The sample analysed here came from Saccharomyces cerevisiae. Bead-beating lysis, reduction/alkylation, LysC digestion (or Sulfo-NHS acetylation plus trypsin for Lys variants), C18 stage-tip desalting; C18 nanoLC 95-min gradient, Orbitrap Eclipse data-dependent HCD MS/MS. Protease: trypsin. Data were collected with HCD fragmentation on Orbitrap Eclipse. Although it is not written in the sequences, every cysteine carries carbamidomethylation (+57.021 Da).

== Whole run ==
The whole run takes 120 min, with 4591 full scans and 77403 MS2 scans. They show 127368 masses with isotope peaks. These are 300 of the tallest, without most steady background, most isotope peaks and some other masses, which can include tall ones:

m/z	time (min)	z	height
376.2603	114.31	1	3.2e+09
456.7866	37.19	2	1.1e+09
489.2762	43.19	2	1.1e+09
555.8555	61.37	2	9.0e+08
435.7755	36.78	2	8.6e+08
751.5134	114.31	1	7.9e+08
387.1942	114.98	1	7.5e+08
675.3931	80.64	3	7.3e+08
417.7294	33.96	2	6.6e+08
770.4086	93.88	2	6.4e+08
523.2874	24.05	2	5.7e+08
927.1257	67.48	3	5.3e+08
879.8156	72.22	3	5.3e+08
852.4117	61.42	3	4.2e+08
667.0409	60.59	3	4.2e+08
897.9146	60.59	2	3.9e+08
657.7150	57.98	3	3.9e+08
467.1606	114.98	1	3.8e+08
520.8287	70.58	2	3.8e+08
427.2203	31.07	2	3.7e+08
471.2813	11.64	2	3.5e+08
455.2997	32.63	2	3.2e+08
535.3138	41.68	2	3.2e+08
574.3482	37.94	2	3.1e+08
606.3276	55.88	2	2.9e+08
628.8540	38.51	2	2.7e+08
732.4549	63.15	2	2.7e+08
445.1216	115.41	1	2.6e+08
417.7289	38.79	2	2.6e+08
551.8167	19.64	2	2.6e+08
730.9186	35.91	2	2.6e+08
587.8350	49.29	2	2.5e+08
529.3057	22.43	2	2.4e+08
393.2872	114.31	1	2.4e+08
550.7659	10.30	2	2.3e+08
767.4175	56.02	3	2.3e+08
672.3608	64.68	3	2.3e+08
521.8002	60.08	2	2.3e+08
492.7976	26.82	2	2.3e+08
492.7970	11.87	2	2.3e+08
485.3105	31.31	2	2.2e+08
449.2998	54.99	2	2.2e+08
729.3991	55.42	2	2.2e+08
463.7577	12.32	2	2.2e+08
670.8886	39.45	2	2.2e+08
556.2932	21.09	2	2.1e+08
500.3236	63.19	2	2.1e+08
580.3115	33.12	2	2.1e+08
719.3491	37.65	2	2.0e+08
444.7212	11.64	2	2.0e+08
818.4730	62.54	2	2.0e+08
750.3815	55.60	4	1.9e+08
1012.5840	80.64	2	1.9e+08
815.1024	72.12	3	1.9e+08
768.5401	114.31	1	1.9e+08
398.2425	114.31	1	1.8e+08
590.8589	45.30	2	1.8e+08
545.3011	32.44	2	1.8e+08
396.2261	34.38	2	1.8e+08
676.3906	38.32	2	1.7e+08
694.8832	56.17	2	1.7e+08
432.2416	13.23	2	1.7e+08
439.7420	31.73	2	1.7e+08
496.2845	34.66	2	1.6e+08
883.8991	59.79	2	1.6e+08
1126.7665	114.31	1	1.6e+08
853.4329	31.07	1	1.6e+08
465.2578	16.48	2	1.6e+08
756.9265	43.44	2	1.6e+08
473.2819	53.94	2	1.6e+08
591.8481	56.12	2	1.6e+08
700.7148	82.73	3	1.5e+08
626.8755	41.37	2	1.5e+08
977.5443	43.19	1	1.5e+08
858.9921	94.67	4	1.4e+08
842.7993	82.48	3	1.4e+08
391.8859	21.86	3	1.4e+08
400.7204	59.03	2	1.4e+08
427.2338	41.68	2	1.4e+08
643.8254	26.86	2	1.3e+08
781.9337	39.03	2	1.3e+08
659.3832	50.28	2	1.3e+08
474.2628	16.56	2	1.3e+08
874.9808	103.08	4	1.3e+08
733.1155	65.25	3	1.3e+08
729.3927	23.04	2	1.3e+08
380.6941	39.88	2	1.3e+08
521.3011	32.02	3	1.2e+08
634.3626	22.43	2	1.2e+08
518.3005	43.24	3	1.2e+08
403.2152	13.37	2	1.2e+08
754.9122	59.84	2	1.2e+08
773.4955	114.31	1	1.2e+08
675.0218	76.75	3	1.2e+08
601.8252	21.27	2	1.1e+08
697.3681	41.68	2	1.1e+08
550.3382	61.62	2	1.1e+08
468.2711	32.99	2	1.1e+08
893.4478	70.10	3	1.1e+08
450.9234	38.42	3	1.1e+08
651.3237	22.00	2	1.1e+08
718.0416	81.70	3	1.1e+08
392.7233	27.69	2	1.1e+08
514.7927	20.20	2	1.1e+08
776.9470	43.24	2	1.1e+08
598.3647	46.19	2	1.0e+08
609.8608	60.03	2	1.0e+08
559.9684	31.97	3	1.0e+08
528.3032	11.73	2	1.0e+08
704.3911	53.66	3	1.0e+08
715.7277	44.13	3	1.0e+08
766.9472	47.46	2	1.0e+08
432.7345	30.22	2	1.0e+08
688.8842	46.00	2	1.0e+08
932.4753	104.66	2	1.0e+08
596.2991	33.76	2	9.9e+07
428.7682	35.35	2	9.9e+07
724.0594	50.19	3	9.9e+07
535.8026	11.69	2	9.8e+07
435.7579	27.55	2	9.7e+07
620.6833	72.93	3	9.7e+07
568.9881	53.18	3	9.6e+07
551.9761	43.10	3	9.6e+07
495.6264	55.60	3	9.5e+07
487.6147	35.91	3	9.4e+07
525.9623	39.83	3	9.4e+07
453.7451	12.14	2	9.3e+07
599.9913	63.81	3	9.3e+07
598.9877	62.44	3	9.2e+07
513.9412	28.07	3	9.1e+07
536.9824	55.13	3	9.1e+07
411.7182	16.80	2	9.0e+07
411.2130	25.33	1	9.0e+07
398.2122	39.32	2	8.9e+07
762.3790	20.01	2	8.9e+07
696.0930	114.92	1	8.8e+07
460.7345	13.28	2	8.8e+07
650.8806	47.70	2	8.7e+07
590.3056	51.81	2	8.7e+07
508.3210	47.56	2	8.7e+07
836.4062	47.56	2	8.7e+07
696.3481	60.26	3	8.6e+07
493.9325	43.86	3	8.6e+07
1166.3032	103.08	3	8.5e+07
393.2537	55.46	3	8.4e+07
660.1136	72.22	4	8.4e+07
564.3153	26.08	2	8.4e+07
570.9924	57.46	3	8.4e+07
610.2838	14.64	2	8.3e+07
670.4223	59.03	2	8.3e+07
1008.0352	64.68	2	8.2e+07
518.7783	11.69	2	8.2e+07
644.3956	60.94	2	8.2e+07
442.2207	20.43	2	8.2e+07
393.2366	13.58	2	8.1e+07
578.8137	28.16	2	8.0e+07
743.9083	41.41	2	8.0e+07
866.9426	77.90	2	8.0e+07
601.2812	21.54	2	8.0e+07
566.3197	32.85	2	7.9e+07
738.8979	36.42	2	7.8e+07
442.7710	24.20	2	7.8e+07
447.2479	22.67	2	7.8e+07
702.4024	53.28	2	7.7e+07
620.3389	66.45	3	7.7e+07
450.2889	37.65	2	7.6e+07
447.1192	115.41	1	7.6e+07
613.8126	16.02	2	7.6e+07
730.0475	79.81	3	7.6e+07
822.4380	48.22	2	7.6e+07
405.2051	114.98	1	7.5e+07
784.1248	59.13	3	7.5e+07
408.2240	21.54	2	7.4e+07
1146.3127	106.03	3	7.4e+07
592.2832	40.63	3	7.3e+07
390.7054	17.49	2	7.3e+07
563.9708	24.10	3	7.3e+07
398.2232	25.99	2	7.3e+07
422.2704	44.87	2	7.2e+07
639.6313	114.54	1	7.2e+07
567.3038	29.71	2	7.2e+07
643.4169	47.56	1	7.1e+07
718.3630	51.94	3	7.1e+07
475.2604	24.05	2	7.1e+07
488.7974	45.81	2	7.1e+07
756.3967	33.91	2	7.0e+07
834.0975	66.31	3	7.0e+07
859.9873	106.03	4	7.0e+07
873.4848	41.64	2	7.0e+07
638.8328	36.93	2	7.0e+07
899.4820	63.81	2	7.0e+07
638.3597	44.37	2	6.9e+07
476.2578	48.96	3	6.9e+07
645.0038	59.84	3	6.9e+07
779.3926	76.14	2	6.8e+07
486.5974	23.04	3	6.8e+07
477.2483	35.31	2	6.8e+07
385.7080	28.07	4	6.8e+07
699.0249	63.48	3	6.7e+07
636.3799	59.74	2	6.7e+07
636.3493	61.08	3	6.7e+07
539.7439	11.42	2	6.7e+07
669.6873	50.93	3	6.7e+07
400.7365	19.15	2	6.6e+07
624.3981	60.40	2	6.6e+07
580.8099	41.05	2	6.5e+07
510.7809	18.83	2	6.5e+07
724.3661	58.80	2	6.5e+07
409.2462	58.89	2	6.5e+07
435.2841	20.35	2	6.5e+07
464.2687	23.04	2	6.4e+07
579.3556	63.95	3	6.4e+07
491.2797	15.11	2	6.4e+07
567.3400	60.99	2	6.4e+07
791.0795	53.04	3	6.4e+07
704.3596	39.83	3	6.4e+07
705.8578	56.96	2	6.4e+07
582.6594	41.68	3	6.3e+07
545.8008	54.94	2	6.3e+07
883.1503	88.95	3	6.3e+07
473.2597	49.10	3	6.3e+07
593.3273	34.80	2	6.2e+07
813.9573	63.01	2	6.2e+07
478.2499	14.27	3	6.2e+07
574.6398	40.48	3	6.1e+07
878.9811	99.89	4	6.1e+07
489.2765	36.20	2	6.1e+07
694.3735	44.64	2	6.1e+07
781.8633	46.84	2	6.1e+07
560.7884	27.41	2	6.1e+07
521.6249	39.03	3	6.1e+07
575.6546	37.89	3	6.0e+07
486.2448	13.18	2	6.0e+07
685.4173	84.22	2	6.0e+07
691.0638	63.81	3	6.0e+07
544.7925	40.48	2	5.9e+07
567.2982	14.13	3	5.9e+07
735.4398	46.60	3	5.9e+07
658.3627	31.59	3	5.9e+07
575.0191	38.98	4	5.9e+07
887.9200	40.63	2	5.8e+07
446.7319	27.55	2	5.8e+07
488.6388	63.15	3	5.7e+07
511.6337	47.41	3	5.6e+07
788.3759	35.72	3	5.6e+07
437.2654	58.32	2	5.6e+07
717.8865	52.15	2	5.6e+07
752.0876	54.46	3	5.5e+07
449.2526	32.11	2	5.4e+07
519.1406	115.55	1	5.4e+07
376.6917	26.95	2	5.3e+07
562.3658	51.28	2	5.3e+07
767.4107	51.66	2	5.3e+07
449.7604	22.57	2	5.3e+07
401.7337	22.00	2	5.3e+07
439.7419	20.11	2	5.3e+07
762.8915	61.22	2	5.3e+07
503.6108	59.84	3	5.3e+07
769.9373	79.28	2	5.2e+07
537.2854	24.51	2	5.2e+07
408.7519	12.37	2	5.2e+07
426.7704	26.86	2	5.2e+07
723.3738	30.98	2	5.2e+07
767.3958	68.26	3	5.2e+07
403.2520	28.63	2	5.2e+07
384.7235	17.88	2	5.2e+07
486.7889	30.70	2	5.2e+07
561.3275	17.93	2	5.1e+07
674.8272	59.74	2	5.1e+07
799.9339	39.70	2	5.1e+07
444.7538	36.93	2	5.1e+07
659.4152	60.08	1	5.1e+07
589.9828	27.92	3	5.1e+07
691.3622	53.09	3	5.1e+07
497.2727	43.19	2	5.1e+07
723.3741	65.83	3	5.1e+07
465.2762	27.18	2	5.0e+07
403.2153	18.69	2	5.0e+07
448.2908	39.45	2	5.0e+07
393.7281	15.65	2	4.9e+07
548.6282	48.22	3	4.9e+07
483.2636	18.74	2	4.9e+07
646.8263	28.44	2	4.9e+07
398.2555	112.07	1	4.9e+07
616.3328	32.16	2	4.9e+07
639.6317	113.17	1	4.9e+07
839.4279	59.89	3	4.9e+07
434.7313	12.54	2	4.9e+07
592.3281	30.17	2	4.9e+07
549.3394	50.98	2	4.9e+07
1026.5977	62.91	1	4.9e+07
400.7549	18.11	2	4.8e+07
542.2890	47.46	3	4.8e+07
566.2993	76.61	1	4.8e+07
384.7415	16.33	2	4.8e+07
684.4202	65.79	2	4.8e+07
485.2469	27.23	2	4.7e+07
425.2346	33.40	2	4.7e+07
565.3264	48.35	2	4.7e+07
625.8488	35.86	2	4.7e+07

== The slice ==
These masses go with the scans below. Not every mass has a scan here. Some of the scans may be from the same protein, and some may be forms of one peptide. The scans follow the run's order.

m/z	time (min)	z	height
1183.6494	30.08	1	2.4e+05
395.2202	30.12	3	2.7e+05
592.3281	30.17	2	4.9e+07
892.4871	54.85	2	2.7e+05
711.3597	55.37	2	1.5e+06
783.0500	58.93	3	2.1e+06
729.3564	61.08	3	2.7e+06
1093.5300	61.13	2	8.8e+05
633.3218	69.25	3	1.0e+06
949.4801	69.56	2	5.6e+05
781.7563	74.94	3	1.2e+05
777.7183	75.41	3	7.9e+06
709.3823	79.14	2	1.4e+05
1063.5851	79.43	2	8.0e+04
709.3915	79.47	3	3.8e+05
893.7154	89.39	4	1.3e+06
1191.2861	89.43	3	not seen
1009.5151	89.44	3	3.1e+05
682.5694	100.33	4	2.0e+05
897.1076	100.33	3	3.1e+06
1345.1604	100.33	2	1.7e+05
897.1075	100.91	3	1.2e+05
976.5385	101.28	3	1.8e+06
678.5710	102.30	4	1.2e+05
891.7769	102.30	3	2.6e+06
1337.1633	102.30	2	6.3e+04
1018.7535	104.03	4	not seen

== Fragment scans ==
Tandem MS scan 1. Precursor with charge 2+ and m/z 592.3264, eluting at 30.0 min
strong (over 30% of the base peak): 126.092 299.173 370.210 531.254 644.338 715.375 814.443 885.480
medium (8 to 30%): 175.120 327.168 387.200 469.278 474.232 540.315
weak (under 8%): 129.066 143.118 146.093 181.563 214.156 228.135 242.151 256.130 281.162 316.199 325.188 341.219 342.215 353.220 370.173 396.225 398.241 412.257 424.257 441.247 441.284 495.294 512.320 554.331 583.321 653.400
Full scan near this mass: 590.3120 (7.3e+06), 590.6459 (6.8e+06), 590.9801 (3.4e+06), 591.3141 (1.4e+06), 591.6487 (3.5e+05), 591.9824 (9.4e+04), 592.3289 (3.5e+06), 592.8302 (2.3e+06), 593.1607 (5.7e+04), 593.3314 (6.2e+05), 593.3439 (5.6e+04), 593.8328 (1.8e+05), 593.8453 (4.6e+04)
Peak labels: y1 = 175.120, y3 = 387.200, y4 = 474.232, y5 = 531.254, y6 = 644.338, y7 = 715.375, y8 = 814.443, y9 = 885.480, b2 = 129.066, b3 = 299.173, b4 = 370.210, b5 = 469.278, b6 = 540.315, b7 = 653.400, y3-NH3 = 370.173, b3-H2O = 281.162, a4 = 342.215, a5 = 441.284, a6 = 512.320, precursor-H2O 2+ = 583.321, internal-K(+42.01)A-CO = 214.156, internal-GK(+42.01) = 228.135, internal-K(+42.01)A = 242.151, internal-K(+42.01)AV = 341.219, internal-GK(+42.01)AV = 398.241, internal-K(+42.01)AVA = 412.257, K(ac)-NH3 immonium = 126.092, K(ac) immonium = 143.118
Call: AGK(+42.01)AVALGSPDR
Certainty: 0.99
From: V-type proton ATPase catalytic subunit A (VMA1, P17255)

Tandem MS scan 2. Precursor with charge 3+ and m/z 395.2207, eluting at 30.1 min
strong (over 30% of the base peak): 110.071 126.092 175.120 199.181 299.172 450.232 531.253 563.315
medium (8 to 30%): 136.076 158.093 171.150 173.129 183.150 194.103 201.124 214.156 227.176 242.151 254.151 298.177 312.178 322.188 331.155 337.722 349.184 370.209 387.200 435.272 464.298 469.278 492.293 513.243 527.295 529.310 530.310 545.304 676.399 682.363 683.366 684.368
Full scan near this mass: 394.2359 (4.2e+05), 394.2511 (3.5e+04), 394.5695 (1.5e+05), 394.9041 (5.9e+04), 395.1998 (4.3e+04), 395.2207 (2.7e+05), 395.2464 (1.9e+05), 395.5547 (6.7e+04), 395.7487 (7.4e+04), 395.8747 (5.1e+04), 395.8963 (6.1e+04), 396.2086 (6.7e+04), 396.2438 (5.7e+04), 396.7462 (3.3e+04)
The same neutral mass as scan 1, in a different charge state and at about the same time. Recurring here: scan 1's b3, b4, b5, y1, y3 and y5.
Peak labels: y1 = 175.120, y3 = 387.200, y3 2+ = 194.103, y5 = 531.253, b3 = 299.172, b4 = 370.209, b5 = 469.278, y1-NH3 = 158.093, y5-H2O = 513.243, y7-H2O 2+ = 349.184, internal-AVA = 242.151, K(ac)-NH3 immonium = 126.092
Call: AGK(+42.01)AVALGSPDR
Certainty: 0.90
Lower-ranked matches: (+42.01)-AGKAVALGSPDR, probability 0.10
From: V-type proton ATPase catalytic subunit A (VMA1, P17255)

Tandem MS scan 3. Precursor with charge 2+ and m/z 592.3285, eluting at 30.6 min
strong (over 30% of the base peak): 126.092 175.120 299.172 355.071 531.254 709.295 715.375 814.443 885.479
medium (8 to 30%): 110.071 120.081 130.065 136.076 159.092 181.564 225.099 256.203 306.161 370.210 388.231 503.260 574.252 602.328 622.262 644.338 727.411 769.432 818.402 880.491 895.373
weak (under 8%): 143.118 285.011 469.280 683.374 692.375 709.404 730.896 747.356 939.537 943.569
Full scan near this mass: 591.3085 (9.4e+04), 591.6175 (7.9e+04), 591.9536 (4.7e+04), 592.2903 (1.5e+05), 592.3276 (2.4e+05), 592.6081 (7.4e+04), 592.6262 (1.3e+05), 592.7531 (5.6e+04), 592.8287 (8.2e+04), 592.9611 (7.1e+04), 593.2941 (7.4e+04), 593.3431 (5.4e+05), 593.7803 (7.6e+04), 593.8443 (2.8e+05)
Same neutral mass as scan 2, in a different charge state and at about the same time. Shared peaks include scan 2's b3, b4, b5, y1 and y5.
Peak labels: y1 = 175.120, y5 = 531.254, y6 = 644.338, y7 = 715.375, y8 = 814.443, y9 = 885.479, b3 = 299.172, b4 = 370.210, b5 = 469.280, K(ac)-NH3 immonium = 126.092, K(ac) immonium = 143.118
Call: AGK(+42.01)AVALGSPDR
Certainty: 0.98
From: V-type proton ATPase catalytic subunit A (VMA1, P17255)

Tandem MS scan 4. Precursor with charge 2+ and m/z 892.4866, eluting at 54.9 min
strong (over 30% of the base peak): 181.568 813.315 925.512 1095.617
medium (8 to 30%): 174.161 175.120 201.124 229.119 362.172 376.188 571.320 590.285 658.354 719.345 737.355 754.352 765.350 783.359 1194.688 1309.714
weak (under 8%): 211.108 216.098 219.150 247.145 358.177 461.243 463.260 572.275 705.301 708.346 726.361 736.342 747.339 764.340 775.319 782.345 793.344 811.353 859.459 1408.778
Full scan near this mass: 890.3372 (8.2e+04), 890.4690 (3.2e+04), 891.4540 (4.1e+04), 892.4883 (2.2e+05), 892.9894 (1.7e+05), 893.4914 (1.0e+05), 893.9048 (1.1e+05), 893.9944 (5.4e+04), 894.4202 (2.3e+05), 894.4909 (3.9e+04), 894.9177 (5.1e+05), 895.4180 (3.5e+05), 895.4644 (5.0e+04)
Peak labels: y1 = 175.120, y4 = 571.320, y5 = 658.354, y7 = 925.512, y7 2+ = 463.260, y8 = 1095.617, y9 = 1194.688, y10 = 1309.714, y11 = 1408.778, b2 = 229.119, b3 = 376.188, b5 = 590.285, b7 = 859.459, b2-H2O = 211.108, b3-H2O = 358.177, b5-H2O = 572.275, a2 = 201.124, internal-VF-CO = 219.150, internal-VF = 247.145, internal-FVD = 362.172, internal-VFVD = 461.243
Call: EVFVDVK(+42.01)PK(+42.01)SPK(+42.01)ER
Certainty: 0.90
From: DNA-directed RNA polymerase III subunit RPC8 (RPC25, P35718)

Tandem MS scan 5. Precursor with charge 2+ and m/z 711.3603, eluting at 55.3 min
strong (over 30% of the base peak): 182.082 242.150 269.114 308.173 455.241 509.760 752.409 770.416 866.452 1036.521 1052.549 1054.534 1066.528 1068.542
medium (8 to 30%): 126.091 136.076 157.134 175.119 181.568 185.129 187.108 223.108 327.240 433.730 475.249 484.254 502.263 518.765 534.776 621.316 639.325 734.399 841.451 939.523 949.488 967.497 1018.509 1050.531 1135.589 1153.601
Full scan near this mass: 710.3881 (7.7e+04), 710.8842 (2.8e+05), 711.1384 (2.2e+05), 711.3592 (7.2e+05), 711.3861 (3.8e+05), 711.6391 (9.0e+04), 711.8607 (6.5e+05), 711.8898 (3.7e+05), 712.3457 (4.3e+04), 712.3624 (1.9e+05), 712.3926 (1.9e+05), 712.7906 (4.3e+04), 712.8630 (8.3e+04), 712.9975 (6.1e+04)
Peak labels: y1 = 182.082, y2 = 269.114, b2 = 308.173, b3 = 455.241, b5 = 639.325, b6 = 752.409, b7 = 866.452, b7 2+ = 433.730, b8 = 967.497, b8 2+ = 484.254, b9 = 1054.534, b10 = 1153.601, b5-H2O = 621.316, b6-H2O = 734.399, b8-H2O = 949.488, b8-H2O 2+ = 475.249, b9-H2O = 1036.521, b9-H2O 2+ = 518.765, b10-H2O = 1135.589, internal-SV = 187.108, K(ac)-NH3 immonium = 126.091, Y immonium = 136.076
Call: K(+42.01)HFPSINTSVSY
Certainty: 0.98
From: V-type proton ATPase catalytic subunit A (VMA1, P17255)

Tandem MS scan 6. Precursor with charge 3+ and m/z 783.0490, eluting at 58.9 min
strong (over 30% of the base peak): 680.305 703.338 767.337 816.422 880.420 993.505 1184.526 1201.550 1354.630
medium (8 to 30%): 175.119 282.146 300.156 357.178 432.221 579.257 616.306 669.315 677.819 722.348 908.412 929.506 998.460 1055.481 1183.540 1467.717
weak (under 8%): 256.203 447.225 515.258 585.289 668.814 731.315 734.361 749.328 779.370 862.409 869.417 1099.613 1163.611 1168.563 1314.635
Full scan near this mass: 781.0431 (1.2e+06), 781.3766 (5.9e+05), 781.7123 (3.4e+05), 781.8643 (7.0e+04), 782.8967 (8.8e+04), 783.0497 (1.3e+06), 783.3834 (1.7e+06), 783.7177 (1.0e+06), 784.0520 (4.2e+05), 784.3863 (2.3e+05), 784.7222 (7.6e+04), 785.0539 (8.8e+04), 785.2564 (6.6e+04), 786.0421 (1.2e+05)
Peak labels: y1 = 175.119, y3 = 432.221, y4 = 579.257, y5 = 680.305, y6 = 767.337, y7 = 880.420, y8 = 993.505, y9 = 1163.611, b3 = 357.178, b5 = 585.289, b6 = 722.348, b7 = 779.370, b8 = 908.412, b9 = 1055.481, b10 = 1184.526, b11 = 1354.630, b11 2+ = 677.819, b12 = 1467.717, b12 2+ = 734.361, y4-CH4SO = 515.258, y5-CH4SO = 616.306, y6-CH4SO = 703.338, y6-H2O = 749.328, y7-CH4SO = 816.422, y7-H2O = 862.409, y8-CH4SO = 929.506, y9-CH4SO = 1099.613, b11-H2O 2+ = 668.814, internal-EK(+42.01)-H2O = 282.146, internal-EK(+42.01) = 300.156, internal-FEK(+42.01) = 447.225, b11-H2O 2+ isotope = 669.315
Call: GEK(+42.01)EVHGEFEK(+42.01)LLSTM(+15.99)QER
Certainty: 0.85
From: V-type proton ATPase catalytic subunit A (VMA1, P17255)

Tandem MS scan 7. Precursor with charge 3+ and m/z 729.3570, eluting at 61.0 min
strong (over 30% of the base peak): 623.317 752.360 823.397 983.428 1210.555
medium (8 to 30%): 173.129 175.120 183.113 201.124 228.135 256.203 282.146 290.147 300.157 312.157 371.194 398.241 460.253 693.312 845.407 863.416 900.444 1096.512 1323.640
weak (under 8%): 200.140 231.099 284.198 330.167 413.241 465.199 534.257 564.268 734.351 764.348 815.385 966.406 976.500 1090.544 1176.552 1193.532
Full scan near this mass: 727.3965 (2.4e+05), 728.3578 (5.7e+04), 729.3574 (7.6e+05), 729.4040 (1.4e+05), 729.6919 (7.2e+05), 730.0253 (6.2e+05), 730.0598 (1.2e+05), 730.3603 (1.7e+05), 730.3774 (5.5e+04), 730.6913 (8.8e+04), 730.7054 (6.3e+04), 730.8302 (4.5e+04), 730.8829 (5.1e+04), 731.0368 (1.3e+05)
Peak labels: y1 = 175.120, y2 = 290.147, y3 = 460.253, y4 = 623.317, y5 = 752.360, y6 = 823.397, y7 = 983.428, y8 = 1096.512, y9 = 1210.555, y10 = 1323.640, b2 = 201.124, b3 = 330.167, b5 = 564.268, b6 = 693.312, b7 = 863.416, b8 = 976.500, b9 = 1090.544, y5-H2O = 734.351, y7-NH3 = 966.406, y9-NH3 = 1193.532, b2-H2O = 183.113, b7-H2O = 845.407, a2 = 173.129, internal-LN-CO = 200.140, internal-LN = 228.135, internal-TE = 231.099, internal-K(+42.01)L-CO = 256.203, internal-EK(+42.01)-H2O = 282.146, internal-K(+42.01)L = 284.198, internal-EK(+42.01) = 300.157, internal-AEK(+42.01) = 371.194, internal-K(+42.01)LN = 398.241, internal-EK(+42.01)L = 413.241, internal-TEYA = 465.199, internal-YAEK(+42.01) = 534.257
Call: VTEYAEK(+42.01)LNLCAEYK(+42.01)DR
Certainty: 0.90
From: V-type proton ATPase catalytic subunit A (VMA1, P17255)

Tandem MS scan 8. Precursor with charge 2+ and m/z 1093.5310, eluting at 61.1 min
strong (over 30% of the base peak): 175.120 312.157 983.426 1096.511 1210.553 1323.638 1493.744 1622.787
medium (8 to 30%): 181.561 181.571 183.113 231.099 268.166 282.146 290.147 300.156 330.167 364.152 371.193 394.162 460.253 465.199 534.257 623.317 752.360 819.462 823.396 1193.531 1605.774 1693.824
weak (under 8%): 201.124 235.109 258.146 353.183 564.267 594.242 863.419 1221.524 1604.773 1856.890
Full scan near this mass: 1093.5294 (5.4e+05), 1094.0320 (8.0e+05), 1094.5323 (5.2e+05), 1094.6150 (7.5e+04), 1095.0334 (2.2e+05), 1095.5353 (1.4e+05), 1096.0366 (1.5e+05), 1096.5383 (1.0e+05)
The same neutral mass as scan 7, at another charge and at about the same time. The peaks in common include scan 7's y3, y4, y5, y6, y7, y8, y9 and y10.
Peak labels: y1 = 175.120, y2 = 290.147, y3 = 460.253, y4 = 623.317, y5 = 752.360, y6 = 823.396, y7 = 983.426, y8 = 1096.511, y9 = 1210.553, y10 = 1323.638, y11 = 1493.744, y12 = 1622.787, y13 = 1693.824, y14 = 1856.890, b2 = 201.124, b3 = 330.167, b5 = 564.267, b7 = 863.419, y9-NH3 = 1193.531, y12-H2O = 1604.773, y12-NH3 = 1605.774, b2-H2O = 183.113, b3-H2O = 312.157, internal-TE = 231.099, internal-YA = 235.109, internal-EK(+42.01)-H2O = 282.146, internal-EK(+42.01) = 300.156, internal-AEK(+42.01)-H2O = 353.183, internal-EYA = 364.152, internal-AEK(+42.01) = 371.193, internal-TEY = 394.162, internal-TEYA = 465.199, internal-YAEK(+42.01) = 534.257
Call: VTEYAEK(+42.01)LNLCAEYK(+42.01)DR
Certainty: 0.90
From: V-type proton ATPase catalytic subunit A (VMA1, P17255)

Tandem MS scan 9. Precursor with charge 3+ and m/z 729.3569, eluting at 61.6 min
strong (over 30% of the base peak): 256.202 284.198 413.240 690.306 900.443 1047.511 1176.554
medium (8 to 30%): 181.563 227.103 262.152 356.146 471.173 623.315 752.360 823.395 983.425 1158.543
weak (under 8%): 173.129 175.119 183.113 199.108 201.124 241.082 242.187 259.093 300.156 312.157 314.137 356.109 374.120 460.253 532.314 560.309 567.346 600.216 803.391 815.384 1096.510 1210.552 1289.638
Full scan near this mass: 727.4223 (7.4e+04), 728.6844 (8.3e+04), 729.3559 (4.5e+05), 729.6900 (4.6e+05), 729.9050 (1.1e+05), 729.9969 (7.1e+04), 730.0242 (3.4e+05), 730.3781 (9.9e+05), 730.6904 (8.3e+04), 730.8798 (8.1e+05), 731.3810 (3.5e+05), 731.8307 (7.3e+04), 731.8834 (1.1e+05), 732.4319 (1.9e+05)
The same precursor as scan 7. The peaks in common include that scan's y1, y3, y4, y5, y6, y7, y8 and y9.
Peak labels: y1 = 175.119, y3 = 460.253, y4 = 623.315, y5 = 752.360, y6 = 823.395, y7 = 983.425, y8 = 1096.510, y9 = 1210.552, b2 = 201.124, y12-NH3 2+ = 803.391, b2-H2O = 183.113, a2 = 173.129
Call: VTEYAEK(+42.01)LNLCAEYK(+42.01)DR
Certainty: 0.85
From: V-type proton ATPase catalytic subunit A (VMA1, P17255)

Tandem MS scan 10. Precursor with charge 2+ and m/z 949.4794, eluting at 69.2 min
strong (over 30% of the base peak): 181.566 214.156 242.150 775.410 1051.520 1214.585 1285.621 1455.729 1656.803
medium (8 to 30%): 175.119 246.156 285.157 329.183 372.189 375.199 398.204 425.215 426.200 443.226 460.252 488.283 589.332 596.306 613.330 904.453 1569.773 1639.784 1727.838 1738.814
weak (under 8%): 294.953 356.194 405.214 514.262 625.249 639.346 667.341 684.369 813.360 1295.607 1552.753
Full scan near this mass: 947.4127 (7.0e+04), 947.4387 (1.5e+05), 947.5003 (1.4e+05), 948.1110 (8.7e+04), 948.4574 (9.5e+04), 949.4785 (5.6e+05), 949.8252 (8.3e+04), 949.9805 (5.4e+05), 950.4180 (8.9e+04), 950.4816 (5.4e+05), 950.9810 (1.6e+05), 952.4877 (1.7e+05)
Peak labels: y1 = 175.119, y2 = 246.156, y3 = 375.199, y4 = 488.283, y5 = 589.332, y6 = 775.410, y7 = 904.453, y8 = 1051.520, y9 = 1214.585, y10 = 1285.621, y11 = 1455.729, y12 = 1569.773, y13 = 1656.803, y14 = 1727.838, b2 = 242.150, b3 = 329.183, b4 = 443.226, b5 = 613.330, b6 = 684.369, y12-NH3 = 1552.753, y13-NH3 = 1639.784, b4-H2O = 425.215, b4-NH3 = 426.200, b5-NH3 = 596.306, b6-NH3 = 667.341, a2 = 214.156, internal-NK(+42.01) = 285.157, internal-NK(+42.01)A = 356.194, internal-SNK(+42.01) = 372.189, internal-K(+42.01)AY = 405.214
Call: K(+42.01)ASNK(+42.01)AYFEWTIEAR
Certainty: 0.90
From: V-type proton ATPase catalytic subunit A (VMA1, P17255)

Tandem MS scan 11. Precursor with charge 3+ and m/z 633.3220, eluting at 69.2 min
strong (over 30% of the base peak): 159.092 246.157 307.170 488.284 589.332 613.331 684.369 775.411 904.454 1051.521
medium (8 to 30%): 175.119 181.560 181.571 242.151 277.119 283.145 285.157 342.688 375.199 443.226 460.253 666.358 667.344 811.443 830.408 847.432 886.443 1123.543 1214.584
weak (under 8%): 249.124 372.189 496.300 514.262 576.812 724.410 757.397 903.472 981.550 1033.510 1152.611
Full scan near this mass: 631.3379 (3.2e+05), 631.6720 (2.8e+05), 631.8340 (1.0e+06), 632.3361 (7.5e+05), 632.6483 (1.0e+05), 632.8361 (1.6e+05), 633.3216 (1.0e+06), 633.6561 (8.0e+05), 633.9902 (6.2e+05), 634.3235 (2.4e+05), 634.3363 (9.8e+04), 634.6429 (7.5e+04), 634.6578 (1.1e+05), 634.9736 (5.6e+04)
The same neutral mass as scan 10, at another charge and at about the same time. The peaks in common include scan 10's y2, y3, y4, y5, y6, y7, y8 and y9.
Peak labels: y1 = 175.119, y2 = 246.157, y3 = 375.199, y4 = 488.284, y5 = 589.332, y6 = 775.411, y7 = 904.454, y8 = 1051.521, y9 = 1214.584, b2 = 242.151, b4 = 443.226, b5 = 613.331, b5 2+ = 307.170, b6 = 684.369, b6 2+ = 342.688, b7 = 847.432, b9 = 1123.543, y6-H2O = 757.397, y7-H2O = 886.443, y8-H2O = 1033.510, b6-H2O = 666.358, b6-NH3 = 667.344, b7-NH3 = 830.408, internal-FE-CO = 249.124, internal-FE = 277.119, internal-NK(+42.01) = 285.157, internal-SNK(+42.01) = 372.189, W immonium = 159.092
Call: K(+42.01)ASNK(+42.01)AYFEWTIEAR
Certainty: 0.50
Lower-ranked matches: (+42.01)-KASNK(+42.01)AYFEWTIEAR, probability 0.25
From: V-type proton ATPase catalytic subunit A (VMA1, P17255), if the peptide is right

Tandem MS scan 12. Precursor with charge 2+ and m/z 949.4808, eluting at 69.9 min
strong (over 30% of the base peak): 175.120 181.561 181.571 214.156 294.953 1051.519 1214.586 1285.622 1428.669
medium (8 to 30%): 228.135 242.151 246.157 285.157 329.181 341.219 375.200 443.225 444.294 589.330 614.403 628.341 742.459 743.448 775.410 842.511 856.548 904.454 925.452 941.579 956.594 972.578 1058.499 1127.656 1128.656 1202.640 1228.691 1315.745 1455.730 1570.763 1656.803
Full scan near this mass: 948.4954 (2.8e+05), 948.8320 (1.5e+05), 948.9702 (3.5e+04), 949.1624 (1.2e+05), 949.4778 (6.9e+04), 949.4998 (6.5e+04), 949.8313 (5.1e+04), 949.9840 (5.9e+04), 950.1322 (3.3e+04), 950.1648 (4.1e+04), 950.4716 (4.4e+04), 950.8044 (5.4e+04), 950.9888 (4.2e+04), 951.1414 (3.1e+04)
The same precursor as scan 10. Shared peaks include scan 10's y5, y6, y7, y8, y9, y10, y11 and y13.
Peak labels: y1 = 175.120, y2 = 246.157, y3 = 375.200, y5 = 589.330, y6 = 775.410, y7 = 904.454, y8 = 1051.519, y9 = 1214.586, y10 = 1285.622, y11 = 1455.730, y13 = 1656.803, b2 = 242.151, b3 = 329.181, b4 = 443.225, a2 = 214.156
Call: K(+42.01)ASNK(+42.01)AYFEWTIEAR
Certainty: 0.90
From: V-type proton ATPase catalytic subunit A (VMA1, P17255)

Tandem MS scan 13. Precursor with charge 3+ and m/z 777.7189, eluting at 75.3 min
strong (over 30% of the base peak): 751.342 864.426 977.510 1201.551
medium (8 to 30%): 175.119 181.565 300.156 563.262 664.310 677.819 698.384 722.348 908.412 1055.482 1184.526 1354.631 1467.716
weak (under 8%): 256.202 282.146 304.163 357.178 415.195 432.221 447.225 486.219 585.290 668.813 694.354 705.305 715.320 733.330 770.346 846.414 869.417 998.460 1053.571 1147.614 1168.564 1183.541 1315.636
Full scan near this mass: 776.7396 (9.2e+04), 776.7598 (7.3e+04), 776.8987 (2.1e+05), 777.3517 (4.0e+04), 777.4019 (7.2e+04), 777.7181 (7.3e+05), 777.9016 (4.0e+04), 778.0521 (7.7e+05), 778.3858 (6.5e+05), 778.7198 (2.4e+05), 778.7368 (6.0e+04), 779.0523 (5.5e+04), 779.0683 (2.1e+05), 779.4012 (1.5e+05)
Relative to scan 6, this peptide measures about 15.99 Da lighter. Shared peaks include that scan's b8, b9, b10, b11, b11 2+, b12, y1 and y3. Moved by the same mass: scan 6's y4 to 563.262, y5 to 664.310, y6 to 751.342, y7 to 864.426, y8 to 977.510.
Peak labels: y1 = 175.119, y2 = 304.163, y3 = 432.221, y4 = 563.262, y5 = 664.310, y6 = 751.342, y7 = 864.426, y8 = 977.510, y9 = 1147.614, b3 = 357.178, b4 = 486.219, b5 = 585.290, b6 = 722.348, b8 = 908.412, b9 = 1055.482, b10 = 1184.526, b11 = 1354.631, b11 2+ = 677.819, b12 = 1467.716, y3-NH3 = 415.195, y6-H2O = 733.330, y7-H2O = 846.414, b11-H2O 2+ = 668.813, a6 = 694.354, internal-EK(+42.01)-H2O = 282.146, internal-EK(+42.01) = 300.156, internal-FEK(+42.01) = 447.225
Call: GEK(+42.01)EVHGEFEK(+42.01)LLSTMQER
Certainty: 0.90
From: V-type proton ATPase catalytic subunit A (VMA1, P17255)

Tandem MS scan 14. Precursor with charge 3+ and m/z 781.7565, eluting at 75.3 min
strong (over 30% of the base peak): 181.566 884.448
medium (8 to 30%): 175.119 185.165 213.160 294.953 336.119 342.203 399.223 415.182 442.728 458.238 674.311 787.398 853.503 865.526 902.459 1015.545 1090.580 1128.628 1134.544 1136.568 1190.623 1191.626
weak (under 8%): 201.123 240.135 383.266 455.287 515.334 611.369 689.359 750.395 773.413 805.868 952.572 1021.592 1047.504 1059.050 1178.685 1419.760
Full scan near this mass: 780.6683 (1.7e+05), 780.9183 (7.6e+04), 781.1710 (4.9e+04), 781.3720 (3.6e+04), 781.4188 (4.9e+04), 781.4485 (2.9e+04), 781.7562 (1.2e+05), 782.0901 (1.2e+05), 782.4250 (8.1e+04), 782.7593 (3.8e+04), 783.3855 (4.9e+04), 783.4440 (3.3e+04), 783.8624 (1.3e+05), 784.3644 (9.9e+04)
Peak labels: y1 = 175.119, y4 = 458.238, y6 = 674.311, y7 = 787.398, y8 = 884.448, y8 2+ = 442.728, y9 = 1047.504, y10 = 1134.544, b2 = 213.160, b3 = 342.203, b4 = 455.287, b7 = 853.503, b8 = 952.572, b9-H2O = 1021.592, a2 = 185.165, internal-IS = 201.123, internal-LVK(+42.01) = 383.266, internal-VK(+42.01)E = 399.223
Call: IVELVK(+42.01)EVSK(+42.01)SYPISEGPER
Certainty: 0.85
From: V-type proton ATPase catalytic subunit A (VMA1, P17255)

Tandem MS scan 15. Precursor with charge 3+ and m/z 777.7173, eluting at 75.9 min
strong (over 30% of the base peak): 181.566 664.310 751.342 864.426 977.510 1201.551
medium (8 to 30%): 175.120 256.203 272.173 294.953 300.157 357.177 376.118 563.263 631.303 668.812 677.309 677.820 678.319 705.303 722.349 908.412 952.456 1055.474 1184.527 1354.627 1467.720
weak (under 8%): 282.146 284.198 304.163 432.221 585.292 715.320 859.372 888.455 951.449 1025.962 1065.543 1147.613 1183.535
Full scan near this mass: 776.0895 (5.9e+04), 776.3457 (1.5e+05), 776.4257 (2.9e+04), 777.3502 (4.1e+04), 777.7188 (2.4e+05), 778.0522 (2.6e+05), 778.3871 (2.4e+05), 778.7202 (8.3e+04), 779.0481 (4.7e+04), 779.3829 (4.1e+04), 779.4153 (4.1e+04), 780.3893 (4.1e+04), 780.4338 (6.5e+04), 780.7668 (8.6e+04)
The same precursor as scan 13. The peaks in common include that scan's y2, y3, y4, y5, y6, y7, y8 and y9.
Peak labels: y1 = 175.120, y2 = 304.163, y3 = 432.221, y4 = 563.263, y5 = 664.310, y6 = 751.342, y7 = 864.426, y8 = 977.510, y9 = 1147.613, b3 = 357.177, b5 = 585.292, b6 = 722.349, b8 = 908.412, b9 = 1055.474, b10 = 1184.527, b11 = 1354.627, b11 2+ = 677.820, b12 = 1467.720, b11-H2O 2+ = 668.812, internal-K(+42.01)L-CO = 256.203, internal-EK(+42.01)-H2O = 282.146, internal-K(+42.01)L = 284.198, internal-EK(+42.01) = 300.157, b11 2+ isotope = 678.319
Call: GEK(+42.01)EVHGEFEK(+42.01)LLSTMQER
Certainty: 0.90
From: V-type proton ATPase catalytic subunit A (VMA1, P17255)

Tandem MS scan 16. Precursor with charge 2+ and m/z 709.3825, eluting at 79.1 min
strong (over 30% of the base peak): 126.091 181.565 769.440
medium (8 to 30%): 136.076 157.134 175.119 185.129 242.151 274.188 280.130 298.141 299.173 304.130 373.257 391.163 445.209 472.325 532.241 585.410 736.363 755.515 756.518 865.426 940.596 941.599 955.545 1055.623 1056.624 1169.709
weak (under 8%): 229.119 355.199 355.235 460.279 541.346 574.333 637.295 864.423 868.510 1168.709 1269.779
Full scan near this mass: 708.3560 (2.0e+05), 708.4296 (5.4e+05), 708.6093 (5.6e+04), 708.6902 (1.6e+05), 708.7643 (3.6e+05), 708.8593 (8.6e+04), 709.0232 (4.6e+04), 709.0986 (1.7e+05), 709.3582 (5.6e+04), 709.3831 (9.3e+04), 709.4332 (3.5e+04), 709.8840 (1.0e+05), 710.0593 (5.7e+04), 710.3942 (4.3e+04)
Peak labels: y1 = 175.119, y4 = 541.346, y6 = 769.440, y7 = 868.510, y8 = 955.545, b2 = 229.119, b3-H2O = 298.141, b4-H2O = 445.209, b5-H2O = 532.241, K(ac)-NH3 immonium = 126.091
Call: (+42.01)-VSSFSVPMPVK(+42.01)R
Certainty: 0.99
From: Sorting assembly machinery 35 kDa subunit (SAM35, P14693)

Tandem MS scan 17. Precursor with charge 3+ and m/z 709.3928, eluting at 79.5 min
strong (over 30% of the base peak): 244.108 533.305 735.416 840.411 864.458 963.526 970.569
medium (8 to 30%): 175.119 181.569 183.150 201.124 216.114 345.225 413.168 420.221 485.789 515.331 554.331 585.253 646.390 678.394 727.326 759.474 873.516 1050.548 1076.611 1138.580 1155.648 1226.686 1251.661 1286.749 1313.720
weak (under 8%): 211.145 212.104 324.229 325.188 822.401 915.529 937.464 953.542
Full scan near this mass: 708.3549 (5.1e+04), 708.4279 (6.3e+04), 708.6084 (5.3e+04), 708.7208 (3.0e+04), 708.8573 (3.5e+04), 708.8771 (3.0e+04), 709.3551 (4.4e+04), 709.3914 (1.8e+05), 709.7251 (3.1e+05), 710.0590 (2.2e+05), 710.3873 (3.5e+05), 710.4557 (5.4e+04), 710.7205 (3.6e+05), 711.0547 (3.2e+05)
Peak labels: y1 = 175.119, y2 = 345.225, y3 = 515.331, y4 = 678.394, y5 = 735.416, y6 = 864.458, y7 = 963.526, y8 = 1076.611, y10 = 1286.749, b2 = 201.124, b7 = 727.326, b8 = 840.411, b9 = 937.464, b10 = 1050.548, b8-H2O = 822.401, internal-LP-CO = 183.150, internal-LP = 211.145, internal-NP = 212.104, internal-LPI = 324.229, internal-PDEA = 413.168
Call: LSNPDEALPILVEGYK(+42.01)K(+42.01)R
Certainty: 0.90
From: Sorting assembly machinery 35 kDa subunit (SAM35, P14693)

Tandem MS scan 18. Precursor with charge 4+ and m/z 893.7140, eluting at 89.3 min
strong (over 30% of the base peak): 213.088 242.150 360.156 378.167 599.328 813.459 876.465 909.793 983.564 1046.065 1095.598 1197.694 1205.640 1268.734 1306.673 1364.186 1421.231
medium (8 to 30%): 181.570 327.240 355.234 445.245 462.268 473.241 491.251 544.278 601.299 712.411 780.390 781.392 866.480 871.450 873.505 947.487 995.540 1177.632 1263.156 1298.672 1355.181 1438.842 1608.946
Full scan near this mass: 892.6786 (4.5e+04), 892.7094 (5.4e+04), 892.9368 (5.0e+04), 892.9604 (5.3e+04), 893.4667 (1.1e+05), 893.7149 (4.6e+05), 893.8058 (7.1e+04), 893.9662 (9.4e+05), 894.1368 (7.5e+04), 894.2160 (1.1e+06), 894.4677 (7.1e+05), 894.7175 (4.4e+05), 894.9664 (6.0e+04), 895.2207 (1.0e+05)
Peak labels: y4 = 462.268, y5 = 599.328, y6 = 712.411, y7 = 813.459, y8 = 983.564, y10 = 1197.694, y11 = 1268.734, y12 = 1438.842, y14 = 1608.946, y15 2+ = 873.505, y17 2+ = 995.540, y18 2+ = 1046.065, y19 2+ = 1095.598, y21 2+ = 1205.640, y22 2+ = 1263.156, y23 2+ = 1306.673, y23 3+ = 871.450, y24 2+ = 1364.186, y24 3+ = 909.793, y25 3+ = 947.487, b3 = 378.167, b4 = 491.251, y4-NH3 = 445.245, y24-H2O 2+ = 1355.181, b2-H2O = 213.088, b3-H2O = 360.156, b4-H2O = 473.241, b5-H2O = 544.278, b6-H2O = 601.299, internal-K(+42.01)A = 242.150, internal-IK(+42.01)A = 355.234
Call: ETFLAGLIDSDGYVTDEHGIK(+42.01)ATIK(+42.01)TIHTSVR
Certainty: 0.90
From: V-type proton ATPase catalytic subunit A (VMA1, P17255)

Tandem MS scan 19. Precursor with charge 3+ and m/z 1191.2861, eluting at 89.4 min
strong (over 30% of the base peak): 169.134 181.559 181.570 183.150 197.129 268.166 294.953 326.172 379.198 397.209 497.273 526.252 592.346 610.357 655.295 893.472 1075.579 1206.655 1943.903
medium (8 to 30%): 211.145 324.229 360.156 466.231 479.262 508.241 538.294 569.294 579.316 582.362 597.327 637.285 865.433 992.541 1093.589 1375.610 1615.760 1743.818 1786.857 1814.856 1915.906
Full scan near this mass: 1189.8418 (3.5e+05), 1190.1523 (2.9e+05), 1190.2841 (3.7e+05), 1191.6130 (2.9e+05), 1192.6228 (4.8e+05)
Peak labels: no assignments
Call: no reliable match

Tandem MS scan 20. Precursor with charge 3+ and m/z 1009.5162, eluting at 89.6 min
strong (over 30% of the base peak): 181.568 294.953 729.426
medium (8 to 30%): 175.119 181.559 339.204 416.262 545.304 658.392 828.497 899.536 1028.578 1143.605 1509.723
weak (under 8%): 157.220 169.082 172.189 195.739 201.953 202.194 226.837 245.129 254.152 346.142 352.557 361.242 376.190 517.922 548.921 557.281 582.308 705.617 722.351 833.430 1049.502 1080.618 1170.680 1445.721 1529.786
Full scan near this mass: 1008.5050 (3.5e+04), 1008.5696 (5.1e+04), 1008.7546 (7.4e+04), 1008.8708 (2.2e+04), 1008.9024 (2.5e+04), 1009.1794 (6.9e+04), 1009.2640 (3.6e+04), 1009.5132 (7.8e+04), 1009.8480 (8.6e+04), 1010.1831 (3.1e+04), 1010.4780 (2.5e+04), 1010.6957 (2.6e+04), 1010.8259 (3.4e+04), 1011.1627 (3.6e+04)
Peak labels: y1 = 175.119, y3 = 416.262, y4 = 545.304, y5 = 658.392, y6 = 729.426, y7 = 828.497, y8 = 899.536, y9 = 1028.578, y10 = 1143.605, y13 = 1529.786, b3 = 376.190, internal-PLQ = 339.204
Call: IFDTFPLQTYAAQTDK(+42.01)DEAVALEIQR with an M+1 precursor
Certainty: 0.90
From: Sorting assembly machinery 35 kDa subunit (SAM35, P14693)

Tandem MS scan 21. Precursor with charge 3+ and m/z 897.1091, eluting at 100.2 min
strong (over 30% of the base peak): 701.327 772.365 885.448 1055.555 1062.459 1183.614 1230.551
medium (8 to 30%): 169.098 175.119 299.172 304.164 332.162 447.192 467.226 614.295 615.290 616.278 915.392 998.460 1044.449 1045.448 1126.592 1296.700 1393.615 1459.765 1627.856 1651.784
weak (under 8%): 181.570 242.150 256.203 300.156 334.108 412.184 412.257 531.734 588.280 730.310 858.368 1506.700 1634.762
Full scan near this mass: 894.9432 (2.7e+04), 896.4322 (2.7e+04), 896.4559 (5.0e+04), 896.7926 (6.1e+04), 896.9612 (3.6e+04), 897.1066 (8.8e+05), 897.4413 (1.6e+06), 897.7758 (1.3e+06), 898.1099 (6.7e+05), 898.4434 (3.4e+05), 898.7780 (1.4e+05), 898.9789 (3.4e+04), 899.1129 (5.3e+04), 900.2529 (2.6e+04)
Peak labels: y1 = 175.119, y2 = 304.164, y3 = 467.226, y4 = 614.295, y5 = 701.327, y6 = 772.365, y7 = 885.448, y8 = 1055.555, y9 = 1126.592, y10 = 1183.614, y11 = 1296.700, y12 = 1459.765, y14 = 1627.856, b3 = 300.156, b4 = 447.192, b7 = 730.310, b8 = 858.368, b9 = 915.392, b10 = 1062.459, b12 = 1230.551, b13 = 1393.615, b14 = 1506.700, b16 = 1634.762, b10-CH4SO = 998.460, b10-H2O = 1044.449, internal-PA = 169.098, internal-AK(+42.01) = 242.150, internal-GAK(+42.01) = 299.172, internal-PAY = 332.162, internal-GEM(+15.99) = 334.108, internal-PADQ = 412.184, internal-LGAK(+42.01) = 412.257, internal-PADQGF = 616.278, b10-H2O isotope = 1045.448
Call: LGEM(+15.99)PADQGFPAYLGAK(+42.01)LASFYER
Certainty: 0.99
From: V-type proton ATPase catalytic subunit A (VMA1, P17255)

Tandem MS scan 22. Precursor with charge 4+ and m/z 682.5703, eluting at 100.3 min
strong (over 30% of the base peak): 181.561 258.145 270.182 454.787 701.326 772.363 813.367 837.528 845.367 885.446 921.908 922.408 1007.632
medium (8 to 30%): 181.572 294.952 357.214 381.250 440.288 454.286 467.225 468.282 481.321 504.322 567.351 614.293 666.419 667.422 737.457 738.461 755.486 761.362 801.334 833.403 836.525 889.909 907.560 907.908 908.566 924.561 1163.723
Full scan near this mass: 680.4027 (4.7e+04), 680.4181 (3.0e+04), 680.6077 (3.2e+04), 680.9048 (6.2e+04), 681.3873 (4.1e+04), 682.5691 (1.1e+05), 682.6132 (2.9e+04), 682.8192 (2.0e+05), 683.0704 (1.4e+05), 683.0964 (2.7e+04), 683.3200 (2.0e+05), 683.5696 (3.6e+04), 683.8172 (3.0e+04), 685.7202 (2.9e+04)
Compared with scan 21, the neutral mass is about 37.95 Da heavier. The peaks in common include scan 21's y3, y4, y5, y6 and y7.
Peak labels: y3 = 467.225, y4 = 614.293, y5 = 701.326, y6 = 772.363, y7 = 885.446, y14 2+ = 833.403, b17 2+ = 921.908, b17 2+ isotope = 922.408
Call: LGEM(+15.99)PADQGFPAY(+79.97)LGAKLASFYER
Certainty: 0.90
From: V-type proton ATPase catalytic subunit A (VMA1, P17255)

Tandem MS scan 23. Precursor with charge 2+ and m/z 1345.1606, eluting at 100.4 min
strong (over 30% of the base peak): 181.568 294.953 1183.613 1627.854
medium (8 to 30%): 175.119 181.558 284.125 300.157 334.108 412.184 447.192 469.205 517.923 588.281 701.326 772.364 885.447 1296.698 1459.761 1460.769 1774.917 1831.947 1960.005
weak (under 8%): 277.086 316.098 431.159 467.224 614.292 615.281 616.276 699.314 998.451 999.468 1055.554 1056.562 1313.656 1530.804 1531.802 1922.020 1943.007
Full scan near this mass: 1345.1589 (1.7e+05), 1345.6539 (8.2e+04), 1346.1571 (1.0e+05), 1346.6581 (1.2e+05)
Same neutral mass as scan 21, at another charge and at about the same time. Shared peaks include that scan's y5, y6, y7, y8, y10, y11, y12 and y14.
Peak labels: y1 = 175.119, y3 = 467.224, y4 = 614.292, y5 = 701.326, y6 = 772.364, y7 = 885.447, y8 = 1055.554, y10 = 1183.613, y11 = 1296.698, y12 = 1459.761, y13 = 1530.804, y14 = 1627.854, y15 = 1774.917, y16 = 1831.947, y17 = 1960.005, b3 = 300.157, b4 = 447.192, b6 = 615.281, internal-EM(+15.99) = 277.086, internal-PAD = 284.125, internal-GEM(+15.99)-H2O = 316.098, internal-GEM(+15.99) = 334.108, internal-PADQ = 412.184, internal-GEM(+15.99)P = 431.159, internal-PADQG = 469.205, internal-PADQGF = 616.276, y8 isotope = 1056.562, y12 isotope = 1460.769, y13 isotope = 1531.802
Call: LGEM(+15.99)PADQGFPAYLGAK(+42.01)LASFYER
Certainty: 0.99
From: V-type proton ATPase catalytic subunit A (VMA1, P17255)

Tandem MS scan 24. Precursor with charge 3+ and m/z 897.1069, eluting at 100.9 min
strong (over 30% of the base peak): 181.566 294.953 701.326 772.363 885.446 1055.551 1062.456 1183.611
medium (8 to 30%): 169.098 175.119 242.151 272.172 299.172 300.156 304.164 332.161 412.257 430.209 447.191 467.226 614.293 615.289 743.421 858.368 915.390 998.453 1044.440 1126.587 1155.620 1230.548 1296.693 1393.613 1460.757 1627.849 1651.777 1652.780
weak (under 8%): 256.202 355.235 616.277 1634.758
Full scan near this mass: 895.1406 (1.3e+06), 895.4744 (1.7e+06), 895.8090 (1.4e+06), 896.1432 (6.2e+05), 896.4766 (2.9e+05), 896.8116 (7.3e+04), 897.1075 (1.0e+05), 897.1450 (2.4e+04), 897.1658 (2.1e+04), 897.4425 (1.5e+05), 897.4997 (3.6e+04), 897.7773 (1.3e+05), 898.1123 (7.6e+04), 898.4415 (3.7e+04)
Same precursor as scan 21. The peaks in common include that scan's y5, y6, y7, y8, y9, y10, y11 and y14.
Peak labels: y1 = 175.119, y2 = 304.164, y3 = 467.226, y4 = 614.293, y5 = 701.326, y6 = 772.363, y7 = 885.446, y8 = 1055.551, y9 = 1126.587, y10 = 1183.611, y11 = 1296.693, y14 = 1627.849, b3 = 300.156, b4 = 447.191, b8 = 858.368, b9 = 915.390, b10 = 1062.456, b12 = 1230.548, b13 = 1393.613, b16 = 1634.758, b10-CH4SO = 998.453, b10-H2O = 1044.440, internal-PA = 169.098, internal-AK(+42.01) = 242.151, internal-GAK(+42.01) = 299.172, internal-PAY = 332.161, internal-AK(+42.01)L = 355.235, internal-LGAK(+42.01) = 412.257, internal-QGFP = 430.209, internal-PADQGF = 616.277
Call: LGEM(+15.99)PADQGFPAYLGAK(+42.01)LASFYER
Certainty: 0.99
From: V-type proton ATPase catalytic subunit A (VMA1, P17255)

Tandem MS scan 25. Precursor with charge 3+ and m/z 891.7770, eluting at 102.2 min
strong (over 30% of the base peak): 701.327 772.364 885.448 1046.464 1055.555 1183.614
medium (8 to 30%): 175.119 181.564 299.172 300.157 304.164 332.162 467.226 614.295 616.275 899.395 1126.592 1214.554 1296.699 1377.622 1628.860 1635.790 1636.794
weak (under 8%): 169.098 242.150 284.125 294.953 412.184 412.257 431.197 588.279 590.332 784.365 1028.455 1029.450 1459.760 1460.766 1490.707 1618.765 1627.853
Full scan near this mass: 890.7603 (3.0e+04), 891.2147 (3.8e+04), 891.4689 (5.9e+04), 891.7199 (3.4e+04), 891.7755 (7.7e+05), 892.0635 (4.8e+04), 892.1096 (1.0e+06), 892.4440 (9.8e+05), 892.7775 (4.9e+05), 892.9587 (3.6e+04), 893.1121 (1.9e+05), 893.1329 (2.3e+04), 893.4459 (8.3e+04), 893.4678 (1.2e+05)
Compared with scan 24, the neutral mass is about 15.99 Da lighter. The peaks in common include scan 24's y5, y6, y7, y8, y9, y10, y11 and y14. Shifted by that mass: scan 24's b4 to 431.197, b9 to 899.395, b10 to 1046.464, b12 to 1214.554, b13 to 1377.622.
Peak labels: y1 = 175.119, y2 = 304.164, y3 = 467.226, y4 = 614.295, y5 = 701.327, y6 = 772.364, y7 = 885.448, y8 = 1055.555, y9 = 1126.592, y10 = 1183.614, y11 = 1296.699, y12 = 1459.760, y14 = 1627.853, b3 = 300.157, b4 = 431.197, b9 = 899.395, b10 = 1046.464, b12 = 1214.554, b13 = 1377.622, b14 = 1490.707, b16 = 1618.765, b10-H2O = 1028.455, internal-PA = 169.098, internal-AK(+42.01) = 242.150, internal-PAD = 284.125, internal-GAK(+42.01) = 299.172, internal-PAY = 332.162, internal-PADQ = 412.184, internal-LGAK(+42.01) = 412.257, internal-PADQGF = 616.275, b10-H2O isotope = 1029.450, y12 isotope = 1460.766, y14 isotope = 1628.860
Call: LGEMPADQGFPAYLGAK(+42.01)LASFYER
Certainty: 0.99
From: V-type proton ATPase catalytic subunit A (VMA1, P17255)

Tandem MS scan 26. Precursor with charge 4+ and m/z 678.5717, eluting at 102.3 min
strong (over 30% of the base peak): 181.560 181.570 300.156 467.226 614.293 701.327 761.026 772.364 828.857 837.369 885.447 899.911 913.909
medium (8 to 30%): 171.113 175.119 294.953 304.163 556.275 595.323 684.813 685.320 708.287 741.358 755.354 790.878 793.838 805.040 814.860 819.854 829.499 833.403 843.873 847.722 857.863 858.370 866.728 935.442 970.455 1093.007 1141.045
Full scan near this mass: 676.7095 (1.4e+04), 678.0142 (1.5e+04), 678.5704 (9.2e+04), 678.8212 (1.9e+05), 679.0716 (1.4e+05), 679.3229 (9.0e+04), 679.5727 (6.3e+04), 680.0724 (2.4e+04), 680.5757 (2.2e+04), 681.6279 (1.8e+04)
Against scan 22, this peptide measures about 15.99 Da lighter. Recurring here: that scan's y3, y4, y5, y6, y7 and y14 2+. Moved by the same mass, divided by the ion's charge: that scan's b17 2+ to 913.909.
Peak labels: y1 = 175.119, y2 = 304.163, y3 = 467.226, y4 = 614.293, y5 = 701.327, y6 = 772.364, y7 = 885.447, y14 2+ = 833.403, y16 2+ = 935.442, y20 2+ = 1141.045, y20 3+ = 761.026, y22 3+ = 847.722, y23 3+ = 866.728, b2 = 171.113, b3 = 300.156, b17 2+ = 913.909, b18 2+ = 970.455
Call: LGEMPADQGFPAY(+79.97)LGAKLASFYER
Certainty: 0.98
From: V-type proton ATPase catalytic subunit A (VMA1, P17255)

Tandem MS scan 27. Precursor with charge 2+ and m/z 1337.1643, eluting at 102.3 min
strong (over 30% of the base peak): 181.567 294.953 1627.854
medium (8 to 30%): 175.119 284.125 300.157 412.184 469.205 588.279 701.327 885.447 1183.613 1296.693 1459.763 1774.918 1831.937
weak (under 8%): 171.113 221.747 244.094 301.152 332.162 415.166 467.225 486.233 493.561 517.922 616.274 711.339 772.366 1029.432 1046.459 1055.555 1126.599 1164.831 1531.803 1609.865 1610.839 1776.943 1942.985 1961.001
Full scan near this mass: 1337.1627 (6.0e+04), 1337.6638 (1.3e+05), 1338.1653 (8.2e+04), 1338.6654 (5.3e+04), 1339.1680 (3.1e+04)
Same neutral mass as scan 25, in a different charge state and at about the same time. Shared peaks include scan 25's y6, y7, y8, y9, y10, y11, y12 and y14.
Peak labels: y1 = 175.119, y3 = 467.225, y5 = 701.327, y6 = 772.366, y7 = 885.447, y8 = 1055.555, y9 = 1126.599, y10 = 1183.613, y11 = 1296.693, y12 = 1459.763, y14 = 1627.854, y15 = 1774.918, y16 = 1831.937, b2 = 171.113, b3 = 300.157, b10 = 1046.459, y14-NH3 = 1610.839, y17-NH3 = 1942.985, b10-NH3 = 1029.432, internal-DQ = 244.094, internal-PAD = 284.125, internal-PAY = 332.162, internal-PADQ = 412.184, internal-GEMP = 415.166, internal-PADQG = 469.205, internal-PADQGF = 616.274
Call: LGEMPADQGFPAYLGAK(+42.01)LASFYER
Certainty: 0.99
From: V-type proton ATPase catalytic subunit A (VMA1, P17255)

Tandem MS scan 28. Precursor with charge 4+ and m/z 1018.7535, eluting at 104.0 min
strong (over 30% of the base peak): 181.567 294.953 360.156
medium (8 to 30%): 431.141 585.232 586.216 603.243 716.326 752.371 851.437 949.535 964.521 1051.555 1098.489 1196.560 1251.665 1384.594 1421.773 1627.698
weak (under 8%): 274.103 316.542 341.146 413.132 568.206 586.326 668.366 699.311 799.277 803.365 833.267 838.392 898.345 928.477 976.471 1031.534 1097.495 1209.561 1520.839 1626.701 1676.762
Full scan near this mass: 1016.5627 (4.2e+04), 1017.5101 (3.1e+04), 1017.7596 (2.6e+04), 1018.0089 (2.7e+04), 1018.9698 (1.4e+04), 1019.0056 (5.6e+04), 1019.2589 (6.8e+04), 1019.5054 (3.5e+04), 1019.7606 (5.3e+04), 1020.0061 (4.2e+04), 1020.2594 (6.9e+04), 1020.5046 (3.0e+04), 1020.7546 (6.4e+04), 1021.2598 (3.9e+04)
Peak labels: no assignments
Call: no reliable match

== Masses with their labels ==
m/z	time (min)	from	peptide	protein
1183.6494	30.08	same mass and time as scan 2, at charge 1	AGK(+42.01)AVALGSPDR (site uncertain)	VMA1
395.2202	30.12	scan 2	AGK(+42.01)AVALGSPDR (site uncertain)	VMA1
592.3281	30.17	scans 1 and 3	AGK(+42.01)AVALGSPDR	VMA1
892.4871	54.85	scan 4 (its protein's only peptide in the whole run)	EVFVDVK(+42.01)PK(+42.01)SPK(+42.01)ER	RPC25 (rests on one peptide)
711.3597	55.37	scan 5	K(+42.01)HFPSINTSVSY	VMA1
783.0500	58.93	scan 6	GEK(+42.01)EVHGEFEK(+42.01)LLSTM(+15.99)QER	VMA1
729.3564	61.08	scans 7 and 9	VTEYAEK(+42.01)LNLCAEYK(+42.01)DR	VMA1
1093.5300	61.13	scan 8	VTEYAEK(+42.01)LNLCAEYK(+42.01)DR	VMA1
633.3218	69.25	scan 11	K(+42.01)ASNK(+42.01)AYFEWTIEAR (uncertain)	VMA1, if the peptide is right
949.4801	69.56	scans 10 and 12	K(+42.01)ASNK(+42.01)AYFEWTIEAR	VMA1
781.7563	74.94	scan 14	IVELVK(+42.01)EVSK(+42.01)SYPISEGPER	VMA1
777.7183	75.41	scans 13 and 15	GEK(+42.01)EVHGEFEK(+42.01)LLSTMQER	VMA1
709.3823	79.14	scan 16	(+42.01)-VSSFSVPMPVK(+42.01)R	SAM35
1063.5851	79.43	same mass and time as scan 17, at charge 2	LSNPDEALPILVEGYK(+42.01)K(+42.01)R	SAM35
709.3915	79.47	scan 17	LSNPDEALPILVEGYK(+42.01)K(+42.01)R	SAM35
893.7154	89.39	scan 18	ETFLAGLIDSDGYVTDEHGIK(+42.01)ATIK(+42.01)TIHTSVR	VMA1
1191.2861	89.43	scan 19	not assigned	-
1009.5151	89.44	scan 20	IFDTFPLQTYAAQTDK(+42.01)DEAVALEIQR with an M+1 precursor	SAM35
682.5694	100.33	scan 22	LGEM(+15.99)PADQGFPAY(+79.97)LGAKLASFYER	VMA1
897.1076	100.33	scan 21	LGEM(+15.99)PADQGFPAYLGAK(+42.01)LASFYER	VMA1
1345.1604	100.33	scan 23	LGEM(+15.99)PADQGFPAYLGAK(+42.01)LASFYER	VMA1
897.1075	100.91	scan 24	LGEM(+15.99)PADQGFPAYLGAK(+42.01)LASFYER	VMA1
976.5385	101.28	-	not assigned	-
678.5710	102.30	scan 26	LGEMPADQGFPAY(+79.97)LGAKLASFYER	VMA1
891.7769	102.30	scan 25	LGEMPADQGFPAYLGAK(+42.01)LASFYER	VMA1
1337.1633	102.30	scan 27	LGEMPADQGFPAYLGAK(+42.01)LASFYER	VMA1
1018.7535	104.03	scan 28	not assigned	-

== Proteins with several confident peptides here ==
- Scans 1, 2, 3, 5, 6, 7, 8, 9, 10, 12, 13, 14, 15, 18, 21, 22, 23, 24, 25, 26 and 27: 8 peptides of V-type proton ATPase catalytic subunit A (VMA1, P17255). These scans cover residues 402-421, 431-445, 522-538, 599-630, 826-861, 904-915 and 1047-1065 of its 1071 residues. Scan 11 may belong here too.
- Scans 16, 17 and 20: 3 peptides of Sorting assembly machinery 35 kDa subunit (SAM35, P14693). These scans cover residues 2-39 and 121-138 of its 329 residues.